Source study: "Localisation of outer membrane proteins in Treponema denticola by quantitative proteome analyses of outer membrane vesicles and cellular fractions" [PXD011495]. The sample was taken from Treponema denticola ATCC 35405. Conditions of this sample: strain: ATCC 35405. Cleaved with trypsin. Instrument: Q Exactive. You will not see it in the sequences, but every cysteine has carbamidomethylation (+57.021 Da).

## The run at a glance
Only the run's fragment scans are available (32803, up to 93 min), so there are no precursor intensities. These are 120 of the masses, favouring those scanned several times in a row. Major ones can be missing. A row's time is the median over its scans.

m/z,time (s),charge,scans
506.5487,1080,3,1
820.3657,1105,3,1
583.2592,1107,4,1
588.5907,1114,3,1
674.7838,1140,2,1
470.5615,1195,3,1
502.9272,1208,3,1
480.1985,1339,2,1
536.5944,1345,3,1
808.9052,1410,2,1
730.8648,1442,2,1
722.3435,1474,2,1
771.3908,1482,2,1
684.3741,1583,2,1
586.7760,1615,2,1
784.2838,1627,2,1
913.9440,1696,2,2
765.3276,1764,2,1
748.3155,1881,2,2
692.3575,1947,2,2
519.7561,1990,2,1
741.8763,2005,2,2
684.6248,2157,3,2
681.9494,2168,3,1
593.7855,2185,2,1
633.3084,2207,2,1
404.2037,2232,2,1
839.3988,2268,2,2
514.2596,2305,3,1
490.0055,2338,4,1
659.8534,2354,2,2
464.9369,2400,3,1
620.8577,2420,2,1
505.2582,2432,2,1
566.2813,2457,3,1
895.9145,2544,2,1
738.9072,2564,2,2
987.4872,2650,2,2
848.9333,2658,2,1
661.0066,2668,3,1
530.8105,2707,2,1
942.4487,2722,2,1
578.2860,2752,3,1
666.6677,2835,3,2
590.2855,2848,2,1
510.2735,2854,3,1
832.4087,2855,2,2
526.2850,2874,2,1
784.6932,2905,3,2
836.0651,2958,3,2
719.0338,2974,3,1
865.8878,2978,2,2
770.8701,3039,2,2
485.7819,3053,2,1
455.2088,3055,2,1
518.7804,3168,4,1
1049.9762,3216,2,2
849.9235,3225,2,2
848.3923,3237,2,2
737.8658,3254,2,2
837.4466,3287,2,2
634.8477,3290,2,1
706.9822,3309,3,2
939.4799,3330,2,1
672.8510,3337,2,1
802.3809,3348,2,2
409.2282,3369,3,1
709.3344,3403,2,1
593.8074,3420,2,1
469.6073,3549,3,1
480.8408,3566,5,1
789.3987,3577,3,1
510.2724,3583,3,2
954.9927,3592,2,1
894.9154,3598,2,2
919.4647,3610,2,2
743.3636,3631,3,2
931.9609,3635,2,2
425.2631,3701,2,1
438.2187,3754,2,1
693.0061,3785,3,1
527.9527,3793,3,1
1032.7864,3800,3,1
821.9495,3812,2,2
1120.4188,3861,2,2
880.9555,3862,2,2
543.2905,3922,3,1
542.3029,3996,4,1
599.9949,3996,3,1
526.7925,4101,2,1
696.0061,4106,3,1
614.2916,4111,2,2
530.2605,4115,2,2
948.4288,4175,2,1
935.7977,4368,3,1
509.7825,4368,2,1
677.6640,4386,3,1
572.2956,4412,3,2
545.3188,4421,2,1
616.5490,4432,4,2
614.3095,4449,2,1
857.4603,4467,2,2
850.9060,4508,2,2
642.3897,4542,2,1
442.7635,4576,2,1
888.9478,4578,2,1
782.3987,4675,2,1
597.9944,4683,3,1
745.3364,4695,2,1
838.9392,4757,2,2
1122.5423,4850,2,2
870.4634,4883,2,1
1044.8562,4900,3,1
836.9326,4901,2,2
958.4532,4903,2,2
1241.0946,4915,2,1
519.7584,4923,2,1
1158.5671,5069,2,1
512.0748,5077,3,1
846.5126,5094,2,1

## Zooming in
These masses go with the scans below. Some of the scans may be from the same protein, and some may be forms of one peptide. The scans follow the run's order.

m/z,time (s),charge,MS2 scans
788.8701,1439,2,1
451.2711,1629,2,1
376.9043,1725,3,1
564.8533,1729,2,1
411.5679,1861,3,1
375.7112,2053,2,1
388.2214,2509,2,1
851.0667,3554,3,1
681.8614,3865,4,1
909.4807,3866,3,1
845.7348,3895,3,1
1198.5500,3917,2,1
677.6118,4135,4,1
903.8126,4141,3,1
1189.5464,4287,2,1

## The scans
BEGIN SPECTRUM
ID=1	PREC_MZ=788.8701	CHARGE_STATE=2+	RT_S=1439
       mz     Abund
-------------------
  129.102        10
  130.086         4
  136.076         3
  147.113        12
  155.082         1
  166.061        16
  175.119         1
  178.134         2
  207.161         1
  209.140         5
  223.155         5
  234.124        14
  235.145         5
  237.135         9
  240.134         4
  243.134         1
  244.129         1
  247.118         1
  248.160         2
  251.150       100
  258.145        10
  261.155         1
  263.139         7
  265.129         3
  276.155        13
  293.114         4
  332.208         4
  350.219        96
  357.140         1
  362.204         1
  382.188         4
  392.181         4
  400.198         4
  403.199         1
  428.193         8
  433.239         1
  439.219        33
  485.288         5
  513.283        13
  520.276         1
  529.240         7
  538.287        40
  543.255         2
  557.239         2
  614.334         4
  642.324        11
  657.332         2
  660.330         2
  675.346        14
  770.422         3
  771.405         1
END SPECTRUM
Best match: [Delta:H(2)C(2)]-AGSDKELNTEEETK
Match probability: 0.40
Could also be: none of these [0.60]
Interpreted peaks: y1-H2O at 129.102; y1-NH3 at 130.086; y1 at 147.113; b2 at 155.082; y2 at 248.160; b4 at 357.140

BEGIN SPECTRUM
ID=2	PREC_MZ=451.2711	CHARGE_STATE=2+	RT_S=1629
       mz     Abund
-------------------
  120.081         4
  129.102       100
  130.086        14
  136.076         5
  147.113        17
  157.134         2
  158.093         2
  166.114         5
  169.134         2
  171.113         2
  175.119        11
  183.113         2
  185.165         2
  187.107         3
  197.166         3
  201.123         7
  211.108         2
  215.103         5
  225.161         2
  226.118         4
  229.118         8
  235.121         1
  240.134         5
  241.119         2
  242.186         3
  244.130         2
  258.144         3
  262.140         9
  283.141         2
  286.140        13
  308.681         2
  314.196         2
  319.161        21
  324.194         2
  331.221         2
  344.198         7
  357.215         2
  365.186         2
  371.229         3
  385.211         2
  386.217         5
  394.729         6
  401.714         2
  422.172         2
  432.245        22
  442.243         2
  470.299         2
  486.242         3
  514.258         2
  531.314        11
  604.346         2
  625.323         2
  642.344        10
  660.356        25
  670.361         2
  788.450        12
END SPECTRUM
Best match: IKEVLGDK
Match probability: 0.99
Interpreted peaks: y1-H2O at 129.102; y1-NH3 at 130.086; y1 at 147.113; LG internal at 171.113; EV-CO internal at 201.123; EV-H2O internal at 211.108; b2-NH3 at 225.161; EV internal at 229.118; KE-H2O internal at 240.134; b2 at 242.186; y2-H2O at 244.130; KE internal at 258.144; y2 at 262.140; LGD internal at 286.140; y3 at 319.161; KEV internal at 357.215; b3 at 371.229; VLGD internal at 385.211; y7-NH3 2+ at 386.217; y7 2+ at 394.729; y4 at 432.245; b4 at 470.299; y5 at 531.314; y6-H2O at 642.344; y6 at 660.356; y7 at 788.450

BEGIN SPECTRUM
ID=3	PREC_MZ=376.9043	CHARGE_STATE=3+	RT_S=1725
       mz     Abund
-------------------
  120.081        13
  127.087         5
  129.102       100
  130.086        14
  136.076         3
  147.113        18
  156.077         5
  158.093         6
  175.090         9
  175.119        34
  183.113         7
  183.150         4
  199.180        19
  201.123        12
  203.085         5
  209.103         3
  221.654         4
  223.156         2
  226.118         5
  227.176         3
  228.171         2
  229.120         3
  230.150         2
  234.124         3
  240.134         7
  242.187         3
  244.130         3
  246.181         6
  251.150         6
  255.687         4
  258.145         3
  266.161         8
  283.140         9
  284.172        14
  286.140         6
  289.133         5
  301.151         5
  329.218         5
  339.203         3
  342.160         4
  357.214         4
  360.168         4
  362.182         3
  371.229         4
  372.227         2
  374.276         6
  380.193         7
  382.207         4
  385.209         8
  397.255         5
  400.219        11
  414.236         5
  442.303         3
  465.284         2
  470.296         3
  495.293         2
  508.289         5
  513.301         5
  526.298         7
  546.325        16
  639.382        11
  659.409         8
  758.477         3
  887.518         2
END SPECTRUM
Compared with scan 2, the neutral mass is about 227.16 Da heavier. Shared peaks include scan 2's b2, b3, b4 and y1. Moved by the same mass: that scan's y3 to 546.325 (y5 here), y4 to 659.409 (y6 here), y5 to 758.477 (y7 here), y6 to 887.518 (y8 here).
Best match: IKEVLGDKVK
Match probability: 0.99
Interpreted peaks: y1-H2O at 129.102; y1-NH3 at 130.086; y1 at 147.113; y2-H2O at 228.171; b2 at 242.187; y2 at 246.181; b3 at 371.229; y3 at 374.276; a4 at 442.303; b4 at 470.296; y5 at 546.325; y6 at 659.409; y7 at 758.477; y8 at 887.518

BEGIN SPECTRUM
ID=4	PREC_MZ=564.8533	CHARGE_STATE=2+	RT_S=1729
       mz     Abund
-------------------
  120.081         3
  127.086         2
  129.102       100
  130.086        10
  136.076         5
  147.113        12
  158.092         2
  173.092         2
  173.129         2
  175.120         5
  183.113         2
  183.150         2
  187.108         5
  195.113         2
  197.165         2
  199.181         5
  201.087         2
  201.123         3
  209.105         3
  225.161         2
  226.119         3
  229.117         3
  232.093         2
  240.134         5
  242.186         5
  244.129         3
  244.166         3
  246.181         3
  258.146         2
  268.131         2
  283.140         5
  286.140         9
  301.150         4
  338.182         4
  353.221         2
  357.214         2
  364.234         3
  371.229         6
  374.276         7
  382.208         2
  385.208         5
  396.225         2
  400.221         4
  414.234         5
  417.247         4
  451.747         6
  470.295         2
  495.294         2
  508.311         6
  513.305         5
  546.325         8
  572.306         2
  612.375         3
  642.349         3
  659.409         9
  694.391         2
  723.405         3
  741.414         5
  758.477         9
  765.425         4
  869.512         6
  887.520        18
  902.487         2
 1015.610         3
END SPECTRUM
The same neutral mass as scan 3, in a different charge state and at about the same time. Shared peaks include that scan's b4, y1, y2, y3, y5, y6, y7 and y8.
Best match: IKEVLGDKVK
Match probability: 0.99
Interpreted peaks: y1-H2O at 129.102; y1-NH3 at 130.086; y1 at 147.113; b2-NH3 at 225.161; b2 at 242.186; y2 at 246.181; LGD internal at 286.140; GDK internal at 301.150; b3-H2O at 353.221; KEV internal at 357.214; b3 at 371.229; y3 at 374.276; VLGD internal at 385.208; GDKV internal at 400.221; LGDK internal at 414.234; b4 at 470.295; y9 2+ at 508.311; y5 at 546.325; y6 at 659.409; y7 at 758.477; y8-H2O at 869.512; y8 at 887.520; y9 at 1015.610

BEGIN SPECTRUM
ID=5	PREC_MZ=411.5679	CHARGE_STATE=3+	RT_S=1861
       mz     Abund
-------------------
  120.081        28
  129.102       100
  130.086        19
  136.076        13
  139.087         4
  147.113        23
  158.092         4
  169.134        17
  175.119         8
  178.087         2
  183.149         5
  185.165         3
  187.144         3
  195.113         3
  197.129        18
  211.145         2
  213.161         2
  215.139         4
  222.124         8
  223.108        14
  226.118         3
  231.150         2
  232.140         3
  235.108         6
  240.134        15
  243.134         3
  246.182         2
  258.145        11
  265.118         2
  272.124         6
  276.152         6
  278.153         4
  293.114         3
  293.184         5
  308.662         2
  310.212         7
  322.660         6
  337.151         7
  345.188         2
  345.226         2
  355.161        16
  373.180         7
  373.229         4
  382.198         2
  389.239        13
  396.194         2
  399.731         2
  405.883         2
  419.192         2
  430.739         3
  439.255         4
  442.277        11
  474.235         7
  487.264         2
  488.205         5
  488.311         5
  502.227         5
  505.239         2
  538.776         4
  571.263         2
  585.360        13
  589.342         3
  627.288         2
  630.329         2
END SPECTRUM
Best match: EKDFKPVLEK
Match probability: 0.99
Interpreted peaks: F immonium at 120.081; y1-H2O at 129.102; y1-NH3 at 130.086; y1 at 147.113; b3-H2O 2+ at 178.087; b2-H2O at 240.134; b2 at 258.145; y2 at 276.152; y5 2+ at 293.184; PVL internal at 310.212; b3-H2O at 355.161; y3 at 389.239; PVLE internal at 439.255; y4 at 488.311; b4-H2O at 502.227; y5 at 585.360; b5-H2O at 630.329

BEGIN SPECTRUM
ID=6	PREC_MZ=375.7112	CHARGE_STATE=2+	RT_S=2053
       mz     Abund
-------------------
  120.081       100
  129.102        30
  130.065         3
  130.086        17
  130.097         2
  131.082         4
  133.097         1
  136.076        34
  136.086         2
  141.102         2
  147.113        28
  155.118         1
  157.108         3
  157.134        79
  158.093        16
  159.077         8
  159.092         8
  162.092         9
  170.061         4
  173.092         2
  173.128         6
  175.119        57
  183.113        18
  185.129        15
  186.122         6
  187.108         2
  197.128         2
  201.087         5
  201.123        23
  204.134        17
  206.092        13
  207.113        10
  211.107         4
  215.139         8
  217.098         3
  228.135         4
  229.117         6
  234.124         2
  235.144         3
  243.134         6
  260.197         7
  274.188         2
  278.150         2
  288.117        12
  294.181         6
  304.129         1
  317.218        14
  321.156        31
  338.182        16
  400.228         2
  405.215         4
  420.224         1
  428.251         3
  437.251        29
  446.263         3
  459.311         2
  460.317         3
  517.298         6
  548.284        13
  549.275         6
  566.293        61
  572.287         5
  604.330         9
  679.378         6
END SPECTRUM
Best match: no reliable match

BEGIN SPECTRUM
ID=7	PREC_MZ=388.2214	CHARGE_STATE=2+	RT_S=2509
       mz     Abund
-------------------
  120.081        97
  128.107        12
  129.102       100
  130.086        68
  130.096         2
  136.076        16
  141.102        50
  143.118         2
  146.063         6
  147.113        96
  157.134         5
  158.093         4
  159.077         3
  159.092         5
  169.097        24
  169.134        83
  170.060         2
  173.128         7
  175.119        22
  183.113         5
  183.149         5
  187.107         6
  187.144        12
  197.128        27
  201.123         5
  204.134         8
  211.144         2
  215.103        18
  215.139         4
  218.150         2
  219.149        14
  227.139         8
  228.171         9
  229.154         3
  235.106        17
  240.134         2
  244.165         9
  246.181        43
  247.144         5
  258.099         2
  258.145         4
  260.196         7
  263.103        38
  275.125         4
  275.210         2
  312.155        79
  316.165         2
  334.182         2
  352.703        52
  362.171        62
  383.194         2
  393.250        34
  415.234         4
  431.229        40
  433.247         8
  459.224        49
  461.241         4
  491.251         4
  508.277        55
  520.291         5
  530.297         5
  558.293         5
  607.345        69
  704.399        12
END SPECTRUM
Best match: APVDFVK
Match probability: 0.99
Interpreted peaks: F immonium at 120.081; y1-H2O at 129.102; y1-NH3 at 130.086; a2 at 141.102; y1 at 147.113; b2 at 169.097; PV-CO internal at 169.134; VD-CO internal at 187.107; PV internal at 197.128; VD internal at 215.103; FV-CO internal at 219.149; y2-H2O at 228.171; y2-NH3 at 229.154; DF-CO internal at 235.106; y2 at 246.181; FV internal at 247.144; DF internal at 263.103; PVD internal at 312.155; y6 2+ at 352.703; VDF internal at 362.171; b4 at 383.194; y3 at 393.250; PVDF internal at 459.224; VDFV internal at 461.241; y4-NH3 at 491.251; y4 at 508.277; PVDFV internal at 558.293; y5 at 607.345; y6 at 704.399

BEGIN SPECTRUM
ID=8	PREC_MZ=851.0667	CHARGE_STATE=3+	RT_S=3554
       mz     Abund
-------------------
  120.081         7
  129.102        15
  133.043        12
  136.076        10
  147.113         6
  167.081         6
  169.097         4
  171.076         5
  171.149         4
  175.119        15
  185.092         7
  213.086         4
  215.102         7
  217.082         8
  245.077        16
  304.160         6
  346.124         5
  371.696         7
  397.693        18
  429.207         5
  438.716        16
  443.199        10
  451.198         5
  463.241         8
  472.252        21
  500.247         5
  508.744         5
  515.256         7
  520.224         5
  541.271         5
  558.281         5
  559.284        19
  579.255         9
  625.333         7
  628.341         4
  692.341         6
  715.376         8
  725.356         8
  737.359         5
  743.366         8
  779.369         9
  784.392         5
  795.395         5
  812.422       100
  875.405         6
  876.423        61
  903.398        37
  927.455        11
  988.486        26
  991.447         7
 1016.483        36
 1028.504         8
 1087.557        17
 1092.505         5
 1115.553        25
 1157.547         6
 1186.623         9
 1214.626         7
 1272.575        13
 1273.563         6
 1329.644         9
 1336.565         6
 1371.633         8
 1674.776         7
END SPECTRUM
Best match: RLSDSPSCIVVDETDPSLQM[Oxidation]ER with an M+1 precursor
Match probability: 0.99
Interpreted peaks: C(cam) immonium at 133.043; SP-H2O internal at 167.081; y1 at 175.119; SP internal at 185.092; DP internal at 213.086; VD internal at 215.102; TD internal at 217.082; DE internal at 245.077; y2 at 304.160; DET internal at 346.124; y7 2+ at 438.716; b8-H2O 2+ at 443.199; y3 at 451.198; b4 at 472.252; b9 2+ at 508.744; y4-CH4SO at 515.256; b5-H2O at 541.271; b10 2+ at 558.281; b5 at 559.284; y4 at 579.255; y5-CH4SO at 628.341; y5 at 692.341; a7 at 715.376; b7-H2O at 725.356; b7 at 743.366; y6 at 779.369; y7-CH4SO at 812.422; a8 at 875.405; y7 at 876.423; b8 at 903.398; y8-CH4SO at 927.455; a9 at 988.486; y8 at 991.447; b9 at 1016.483; y9-CH4SO at 1028.504; a10 at 1087.557; y9 at 1092.505; b10 at 1115.553; y10-CH4SO at 1157.547; a11 at 1186.623; b11 at 1214.626; y11-CH4SO at 1272.575; b12 at 1329.644; y11 at 1336.565; y12-CH4SO at 1371.633; b15 at 1674.776

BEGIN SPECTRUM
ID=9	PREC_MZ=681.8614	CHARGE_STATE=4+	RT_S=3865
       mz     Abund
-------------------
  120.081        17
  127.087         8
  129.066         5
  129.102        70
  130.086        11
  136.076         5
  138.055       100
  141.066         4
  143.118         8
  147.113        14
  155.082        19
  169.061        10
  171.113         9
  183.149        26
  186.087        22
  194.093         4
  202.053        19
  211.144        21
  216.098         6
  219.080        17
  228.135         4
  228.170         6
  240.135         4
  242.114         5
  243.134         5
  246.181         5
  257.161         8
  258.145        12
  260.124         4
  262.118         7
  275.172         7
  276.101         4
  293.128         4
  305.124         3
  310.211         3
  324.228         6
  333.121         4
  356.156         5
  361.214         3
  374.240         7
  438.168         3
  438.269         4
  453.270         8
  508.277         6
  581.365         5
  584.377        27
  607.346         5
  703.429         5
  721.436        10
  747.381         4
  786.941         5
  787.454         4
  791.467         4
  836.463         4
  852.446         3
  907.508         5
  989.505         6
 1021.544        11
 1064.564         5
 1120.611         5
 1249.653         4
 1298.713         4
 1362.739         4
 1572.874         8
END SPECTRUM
Best match: AM[Oxidation]GQFNTSAVKPILEVNADHPLVQK with an M+1 precursor
Match probability: 0.98
Interpreted peaks: F immonium at 120.081; y1-H2O at 129.102; y1-NH3 at 130.086; y1 at 147.113; b2-CH4SO at 155.082; b2 at 219.080; TSA-H2O internal at 242.114; y2-H2O at 257.161; y2-NH3 at 258.145; TSA internal at 260.124; y2 at 275.172; b3 at 276.101; PLV internal at 310.211; PIL internal at 324.228; M[Oxidation]GQ internal at 333.121; y3 at 374.240; PLVQ internal at 438.269; PILE internal at 453.270; y5 at 584.377; y6 at 721.436; y14 2+ at 786.941; y7 at 836.463; y8 at 907.508; y9 at 1021.544; y10 at 1120.611; y11 at 1249.653; y12 at 1362.739; y14 at 1572.874

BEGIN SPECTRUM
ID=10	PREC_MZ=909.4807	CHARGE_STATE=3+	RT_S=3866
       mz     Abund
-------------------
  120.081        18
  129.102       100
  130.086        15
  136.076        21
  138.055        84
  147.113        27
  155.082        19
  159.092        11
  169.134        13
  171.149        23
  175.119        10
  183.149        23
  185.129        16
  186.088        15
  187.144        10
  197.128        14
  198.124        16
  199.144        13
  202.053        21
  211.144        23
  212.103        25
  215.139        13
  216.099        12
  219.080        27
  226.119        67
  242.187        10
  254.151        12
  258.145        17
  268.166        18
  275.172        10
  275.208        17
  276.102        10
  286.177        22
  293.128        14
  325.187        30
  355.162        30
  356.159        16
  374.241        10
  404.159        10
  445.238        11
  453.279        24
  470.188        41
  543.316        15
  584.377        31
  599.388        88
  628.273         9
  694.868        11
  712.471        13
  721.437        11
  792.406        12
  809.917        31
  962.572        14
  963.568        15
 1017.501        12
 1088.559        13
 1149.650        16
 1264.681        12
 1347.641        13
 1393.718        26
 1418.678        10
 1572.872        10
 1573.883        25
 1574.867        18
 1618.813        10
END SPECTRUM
Best match: AM[Oxidation]GQFNTSAVKPILEVNADHPLVQK with an M+3 precursor
Match probability: 0.90
Interpreted peaks: F immonium at 120.081; y1-H2O at 129.102; y1-NH3 at 130.086; y1 at 147.113; b2-CH4SO at 155.082; b3-CH4SO at 212.103; b2 at 219.080; y2-NH3 at 258.145; y2 at 275.172; b3 at 276.102; y3 at 374.241; b4 at 404.159; y5 at 584.377; y6 at 721.437; y14 at 1572.872; y14 isotope at 1573.883

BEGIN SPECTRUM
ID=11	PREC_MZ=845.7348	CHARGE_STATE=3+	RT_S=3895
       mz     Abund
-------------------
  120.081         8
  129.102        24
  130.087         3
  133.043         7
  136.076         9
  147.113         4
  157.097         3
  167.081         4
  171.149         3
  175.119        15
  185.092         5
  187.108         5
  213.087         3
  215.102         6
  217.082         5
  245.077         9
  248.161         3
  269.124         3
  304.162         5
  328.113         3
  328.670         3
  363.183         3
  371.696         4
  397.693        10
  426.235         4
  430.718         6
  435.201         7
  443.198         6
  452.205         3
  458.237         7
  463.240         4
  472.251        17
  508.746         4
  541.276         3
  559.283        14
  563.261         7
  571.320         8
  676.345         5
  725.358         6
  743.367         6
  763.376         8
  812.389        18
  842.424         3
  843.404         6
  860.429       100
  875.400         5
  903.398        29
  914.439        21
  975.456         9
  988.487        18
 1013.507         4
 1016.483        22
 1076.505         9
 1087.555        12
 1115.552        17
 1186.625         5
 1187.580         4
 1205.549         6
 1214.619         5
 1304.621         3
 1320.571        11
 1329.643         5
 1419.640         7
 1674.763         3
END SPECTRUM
Best match: RLSDSPSCIVVDETDPSLQMER with an M+1 precursor
Match probability: 0.99
Interpreted peaks: C(cam) immonium at 133.043; SP-CO internal at 157.097; SP-H2O internal at 167.081; y1 at 175.119; SP internal at 185.092; VD-CO internal at 187.108; DP internal at 213.087; VD internal at 215.102; TD internal at 217.082; DE internal at 245.077; y2 at 304.162; b6 2+ at 328.670; b7-H2O 2+ at 363.183; PSLQ internal at 426.235; y7 2+ at 430.718; y3 at 435.201; b8-H2O 2+ at 443.198; b8 2+ at 452.205; b4 at 472.251; b9 2+ at 508.746; b5-H2O at 541.276; b5 at 559.283; y4 at 563.261; y5 at 676.345; b7-H2O at 725.358; b7 at 743.367; y6 at 763.376; y7-H2O at 842.424; y7-NH3 at 843.404; y7 at 860.429; a8 at 875.400; b8 at 903.398; y8 at 975.456; a9 at 988.487; b9 at 1016.483; y9 at 1076.505; a10 at 1087.555; b10 at 1115.552; a11 at 1186.625; y10 at 1205.549; b11 at 1214.619; y11 at 1320.571; b12 at 1329.643; y12 at 1419.640; b15 at 1674.763

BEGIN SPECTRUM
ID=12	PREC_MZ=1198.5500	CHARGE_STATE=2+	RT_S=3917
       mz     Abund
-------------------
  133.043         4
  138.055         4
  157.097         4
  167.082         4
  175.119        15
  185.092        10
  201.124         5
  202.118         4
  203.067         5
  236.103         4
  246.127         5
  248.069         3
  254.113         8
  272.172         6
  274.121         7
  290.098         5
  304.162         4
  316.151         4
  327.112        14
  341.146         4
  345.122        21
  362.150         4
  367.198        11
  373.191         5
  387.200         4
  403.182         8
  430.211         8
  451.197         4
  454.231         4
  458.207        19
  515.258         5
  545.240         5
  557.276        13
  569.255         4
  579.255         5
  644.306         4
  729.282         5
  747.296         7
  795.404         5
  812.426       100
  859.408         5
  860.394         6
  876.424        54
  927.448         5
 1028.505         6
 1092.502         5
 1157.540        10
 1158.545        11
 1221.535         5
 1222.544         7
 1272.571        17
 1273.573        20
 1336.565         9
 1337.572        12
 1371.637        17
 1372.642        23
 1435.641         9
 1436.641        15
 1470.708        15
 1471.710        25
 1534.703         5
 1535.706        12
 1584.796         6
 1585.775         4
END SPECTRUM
Best match: LSDSPSCIVVDETDPSLQM[Oxidation]ER with an M+2 precursor
Match probability: 0.99
Interpreted peaks: C(cam) immonium at 133.043; y1 at 175.119; b2 at 201.124; SDS internal at 290.098; y2 at 304.162; b3 at 316.151; PSC-H2O internal at 327.112; PSC internal at 345.122; CIV internal at 373.191; y3-CH4SO at 387.200; b4 at 403.182; y3 at 451.197; PSCI internal at 458.207; y4-CH4SO at 515.258; PSCIV internal at 557.276; b6-H2O at 569.255; y4 at 579.255; b7-H2O at 729.282; b7 at 747.296; y7-CH4SO at 812.426; y7 at 876.424; y8-CH4SO at 927.448; y9-CH4SO at 1028.505; y9 at 1092.502; y10-CH4SO at 1157.540; y10-CH4SO isotope at 1158.545; y10 at 1221.535; y10 isotope at 1222.544; y11-CH4SO at 1272.571; y11-CH4SO isotope at 1273.573; y11 at 1336.565; y11 isotope at 1337.572; y12-CH4SO at 1371.637; y12-CH4SO isotope at 1372.642; y12 at 1435.641; y12 isotope at 1436.641; y13-CH4SO at 1470.708; y13-CH4SO isotope at 1471.710; y13 at 1534.703; y13 isotope at 1535.706

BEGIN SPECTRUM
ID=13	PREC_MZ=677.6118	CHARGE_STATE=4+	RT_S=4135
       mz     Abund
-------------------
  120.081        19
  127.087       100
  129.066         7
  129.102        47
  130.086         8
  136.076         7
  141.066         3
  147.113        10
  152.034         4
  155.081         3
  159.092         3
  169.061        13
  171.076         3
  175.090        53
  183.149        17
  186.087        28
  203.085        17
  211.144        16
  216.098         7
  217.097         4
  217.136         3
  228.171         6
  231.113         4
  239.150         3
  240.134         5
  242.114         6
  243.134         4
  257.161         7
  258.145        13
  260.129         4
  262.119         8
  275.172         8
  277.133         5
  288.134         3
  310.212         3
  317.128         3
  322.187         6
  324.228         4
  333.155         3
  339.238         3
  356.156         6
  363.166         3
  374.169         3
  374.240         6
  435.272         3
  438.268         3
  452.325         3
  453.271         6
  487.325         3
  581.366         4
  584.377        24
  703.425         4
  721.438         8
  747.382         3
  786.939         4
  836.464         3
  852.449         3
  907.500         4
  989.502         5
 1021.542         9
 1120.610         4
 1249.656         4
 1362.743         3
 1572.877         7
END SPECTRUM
Best match: AMGQFNTSAVKPILEVNADHPLVQK
Match probability: 0.99
Interpreted peaks: F immonium at 120.081; y1-H2O at 129.102; y1-NH3 at 130.086; y1 at 147.113; a2 at 175.090; b2 at 203.085; y2-H2O at 257.161; y2-NH3 at 258.145; y2 at 275.172; PLV internal at 310.212; MGQ internal at 317.128; PIL internal at 324.228; GQF internal at 333.155; KPI internal at 339.238; FNT internal at 363.166; NTSA internal at 374.169; y3 at 374.240; PLVQ internal at 438.268; KPIL internal at 452.325; PILE internal at 453.271; y4 at 487.325; y5 at 584.377; y6 at 721.438; y14 2+ at 786.939; y7 at 836.464; y8 at 907.500; y9 at 1021.542; y10 at 1120.610; y11 at 1249.656; y12 at 1362.743; y14 at 1572.877

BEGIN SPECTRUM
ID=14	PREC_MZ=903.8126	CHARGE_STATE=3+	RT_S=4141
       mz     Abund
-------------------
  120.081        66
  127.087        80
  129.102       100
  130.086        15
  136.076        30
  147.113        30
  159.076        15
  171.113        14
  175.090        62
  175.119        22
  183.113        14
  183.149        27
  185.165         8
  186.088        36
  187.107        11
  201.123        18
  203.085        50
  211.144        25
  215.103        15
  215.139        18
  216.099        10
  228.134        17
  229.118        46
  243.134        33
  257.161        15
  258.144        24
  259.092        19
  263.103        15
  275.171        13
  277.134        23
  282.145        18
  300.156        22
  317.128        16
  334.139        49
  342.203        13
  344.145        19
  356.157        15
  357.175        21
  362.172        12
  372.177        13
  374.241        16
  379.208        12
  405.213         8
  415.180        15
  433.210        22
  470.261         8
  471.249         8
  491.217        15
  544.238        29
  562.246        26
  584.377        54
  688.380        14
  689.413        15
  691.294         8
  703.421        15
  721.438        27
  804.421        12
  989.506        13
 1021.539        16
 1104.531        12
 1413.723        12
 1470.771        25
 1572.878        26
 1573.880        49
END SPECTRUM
Best match: AMGQFNTSAVKPILEVNADHPLVQK with an M+2 precursor
Match probability: 0.75
Could also be: AMGQFN[Deamidated]TSAVKPILEVNADHPLVQK with an M+1 precursor [0.10]; none of these [0.15]
Interpreted peaks (best match): F immonium at 120.081; y1-H2O at 129.102; y1-NH3 at 130.086; y1 at 147.113; a2 at 175.090; b2 at 203.085; y2-H2O at 257.161; y2-NH3 at 258.144; y2 at 275.171; MGQ internal at 317.128; LEV internal at 342.203; y3 at 374.241; y5 at 584.377; y6 at 721.438; y9 at 1021.539; y14 at 1572.878; y14 isotope at 1573.880

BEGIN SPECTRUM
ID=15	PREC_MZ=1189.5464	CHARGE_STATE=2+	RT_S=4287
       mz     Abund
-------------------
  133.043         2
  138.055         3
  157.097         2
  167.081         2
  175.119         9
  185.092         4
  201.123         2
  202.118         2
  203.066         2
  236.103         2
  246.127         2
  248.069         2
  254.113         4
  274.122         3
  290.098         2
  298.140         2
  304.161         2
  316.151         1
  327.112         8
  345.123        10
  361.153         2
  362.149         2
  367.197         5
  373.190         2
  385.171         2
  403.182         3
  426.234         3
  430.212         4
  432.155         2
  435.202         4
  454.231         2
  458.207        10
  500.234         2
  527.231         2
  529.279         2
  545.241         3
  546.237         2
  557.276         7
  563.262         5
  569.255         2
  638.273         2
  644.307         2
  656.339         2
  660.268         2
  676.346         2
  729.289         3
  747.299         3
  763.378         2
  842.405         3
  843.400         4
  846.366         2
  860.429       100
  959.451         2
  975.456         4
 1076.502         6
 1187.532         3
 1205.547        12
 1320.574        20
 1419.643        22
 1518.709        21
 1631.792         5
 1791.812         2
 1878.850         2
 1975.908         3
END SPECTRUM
Best match: LSDSPSCIVVDETDPSLQMER
Match probability: 0.99
Interpreted peaks: C(cam) immonium at 133.043; SP-CO internal at 157.097; SP-H2O internal at 167.081; y1 at 175.119; SP internal at 185.092; b2 at 201.123; SD internal at 203.066; CI-CO internal at 246.127; SC internal at 248.069; CI internal at 274.122; SDS internal at 290.098; b3-H2O at 298.140; y2 at 304.161; b3 at 316.151; PSC-H2O internal at 327.112; PSC internal at 345.123; SCI internal at 361.153; CIV internal at 373.190; b4-H2O at 385.171; b4 at 403.182; PSLQ internal at 426.234; SPSC internal at 432.155; y3 at 435.202; PSCI internal at 458.207; b5 at 500.234; y4-NH3 at 546.237; PSCIV internal at 557.276; y4 at 563.262; b6-H2O at 569.255; PSCIVV internal at 656.339; y5 at 676.346; b7-H2O at 729.289; b7 at 747.299; y6 at 763.378; y7-NH3 at 843.400; y7 at 860.429; b9 at 959.451; y8 at 975.456; y9 at 1076.502; y10-H2O at 1187.532; y10 at 1205.547; y11 at 1320.574; y12 at 1419.643; y13 at 1518.709; y14 at 1631.792; y15 at 1791.812; y16 at 1878.850; y17 at 1975.908

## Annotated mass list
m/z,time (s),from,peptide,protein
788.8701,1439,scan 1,[Delta:H(2)C(2)]-AGSDKELNTEEETK (only a guess),"htpG, if the peptide is right"
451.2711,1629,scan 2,IKEVLGDK,htpG
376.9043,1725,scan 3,IKEVLGDKVK,htpG
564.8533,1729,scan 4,IKEVLGDKVK,htpG
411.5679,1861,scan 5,EKDFKPVLEK,htpG
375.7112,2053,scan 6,no label,-
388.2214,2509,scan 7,APVDFVK,htpG
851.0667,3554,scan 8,RLSDSPSCIVVDETDPSLQM[Oxidation]ER with an M+1 precursor,htpG
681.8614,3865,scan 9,AM[Oxidation]GQFNTSAVKPILEVNADHPLVQK with an M+1 precursor,htpG
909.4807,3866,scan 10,AM[Oxidation]GQFNTSAVKPILEVNADHPLVQK with an M+3 precursor,htpG
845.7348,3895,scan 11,RLSDSPSCIVVDETDPSLQMER with an M+1 precursor,htpG
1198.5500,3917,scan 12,LSDSPSCIVVDETDPSLQM[Oxidation]ER with an M+2 precursor,htpG
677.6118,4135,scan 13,AMGQFNTSAVKPILEVNADHPLVQK,htpG
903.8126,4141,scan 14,AMGQFNTSAVKPILEVNADHPLVQK with an M+2 precursor (uncertain),htpG
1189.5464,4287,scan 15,LSDSPSCIVVDETDPSLQMER,htpG

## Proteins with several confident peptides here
- Scans 2, 3, 4, 5, 7, 8, 9, 10, 11, 12, 13, 14 and 15: 7 peptides of Chaperone protein HtpG (htpG, P61188). These scans cover residues 518-537, 544-565, 569-593 and 624-630 of its 640 residues. Scan 1 may belong here too.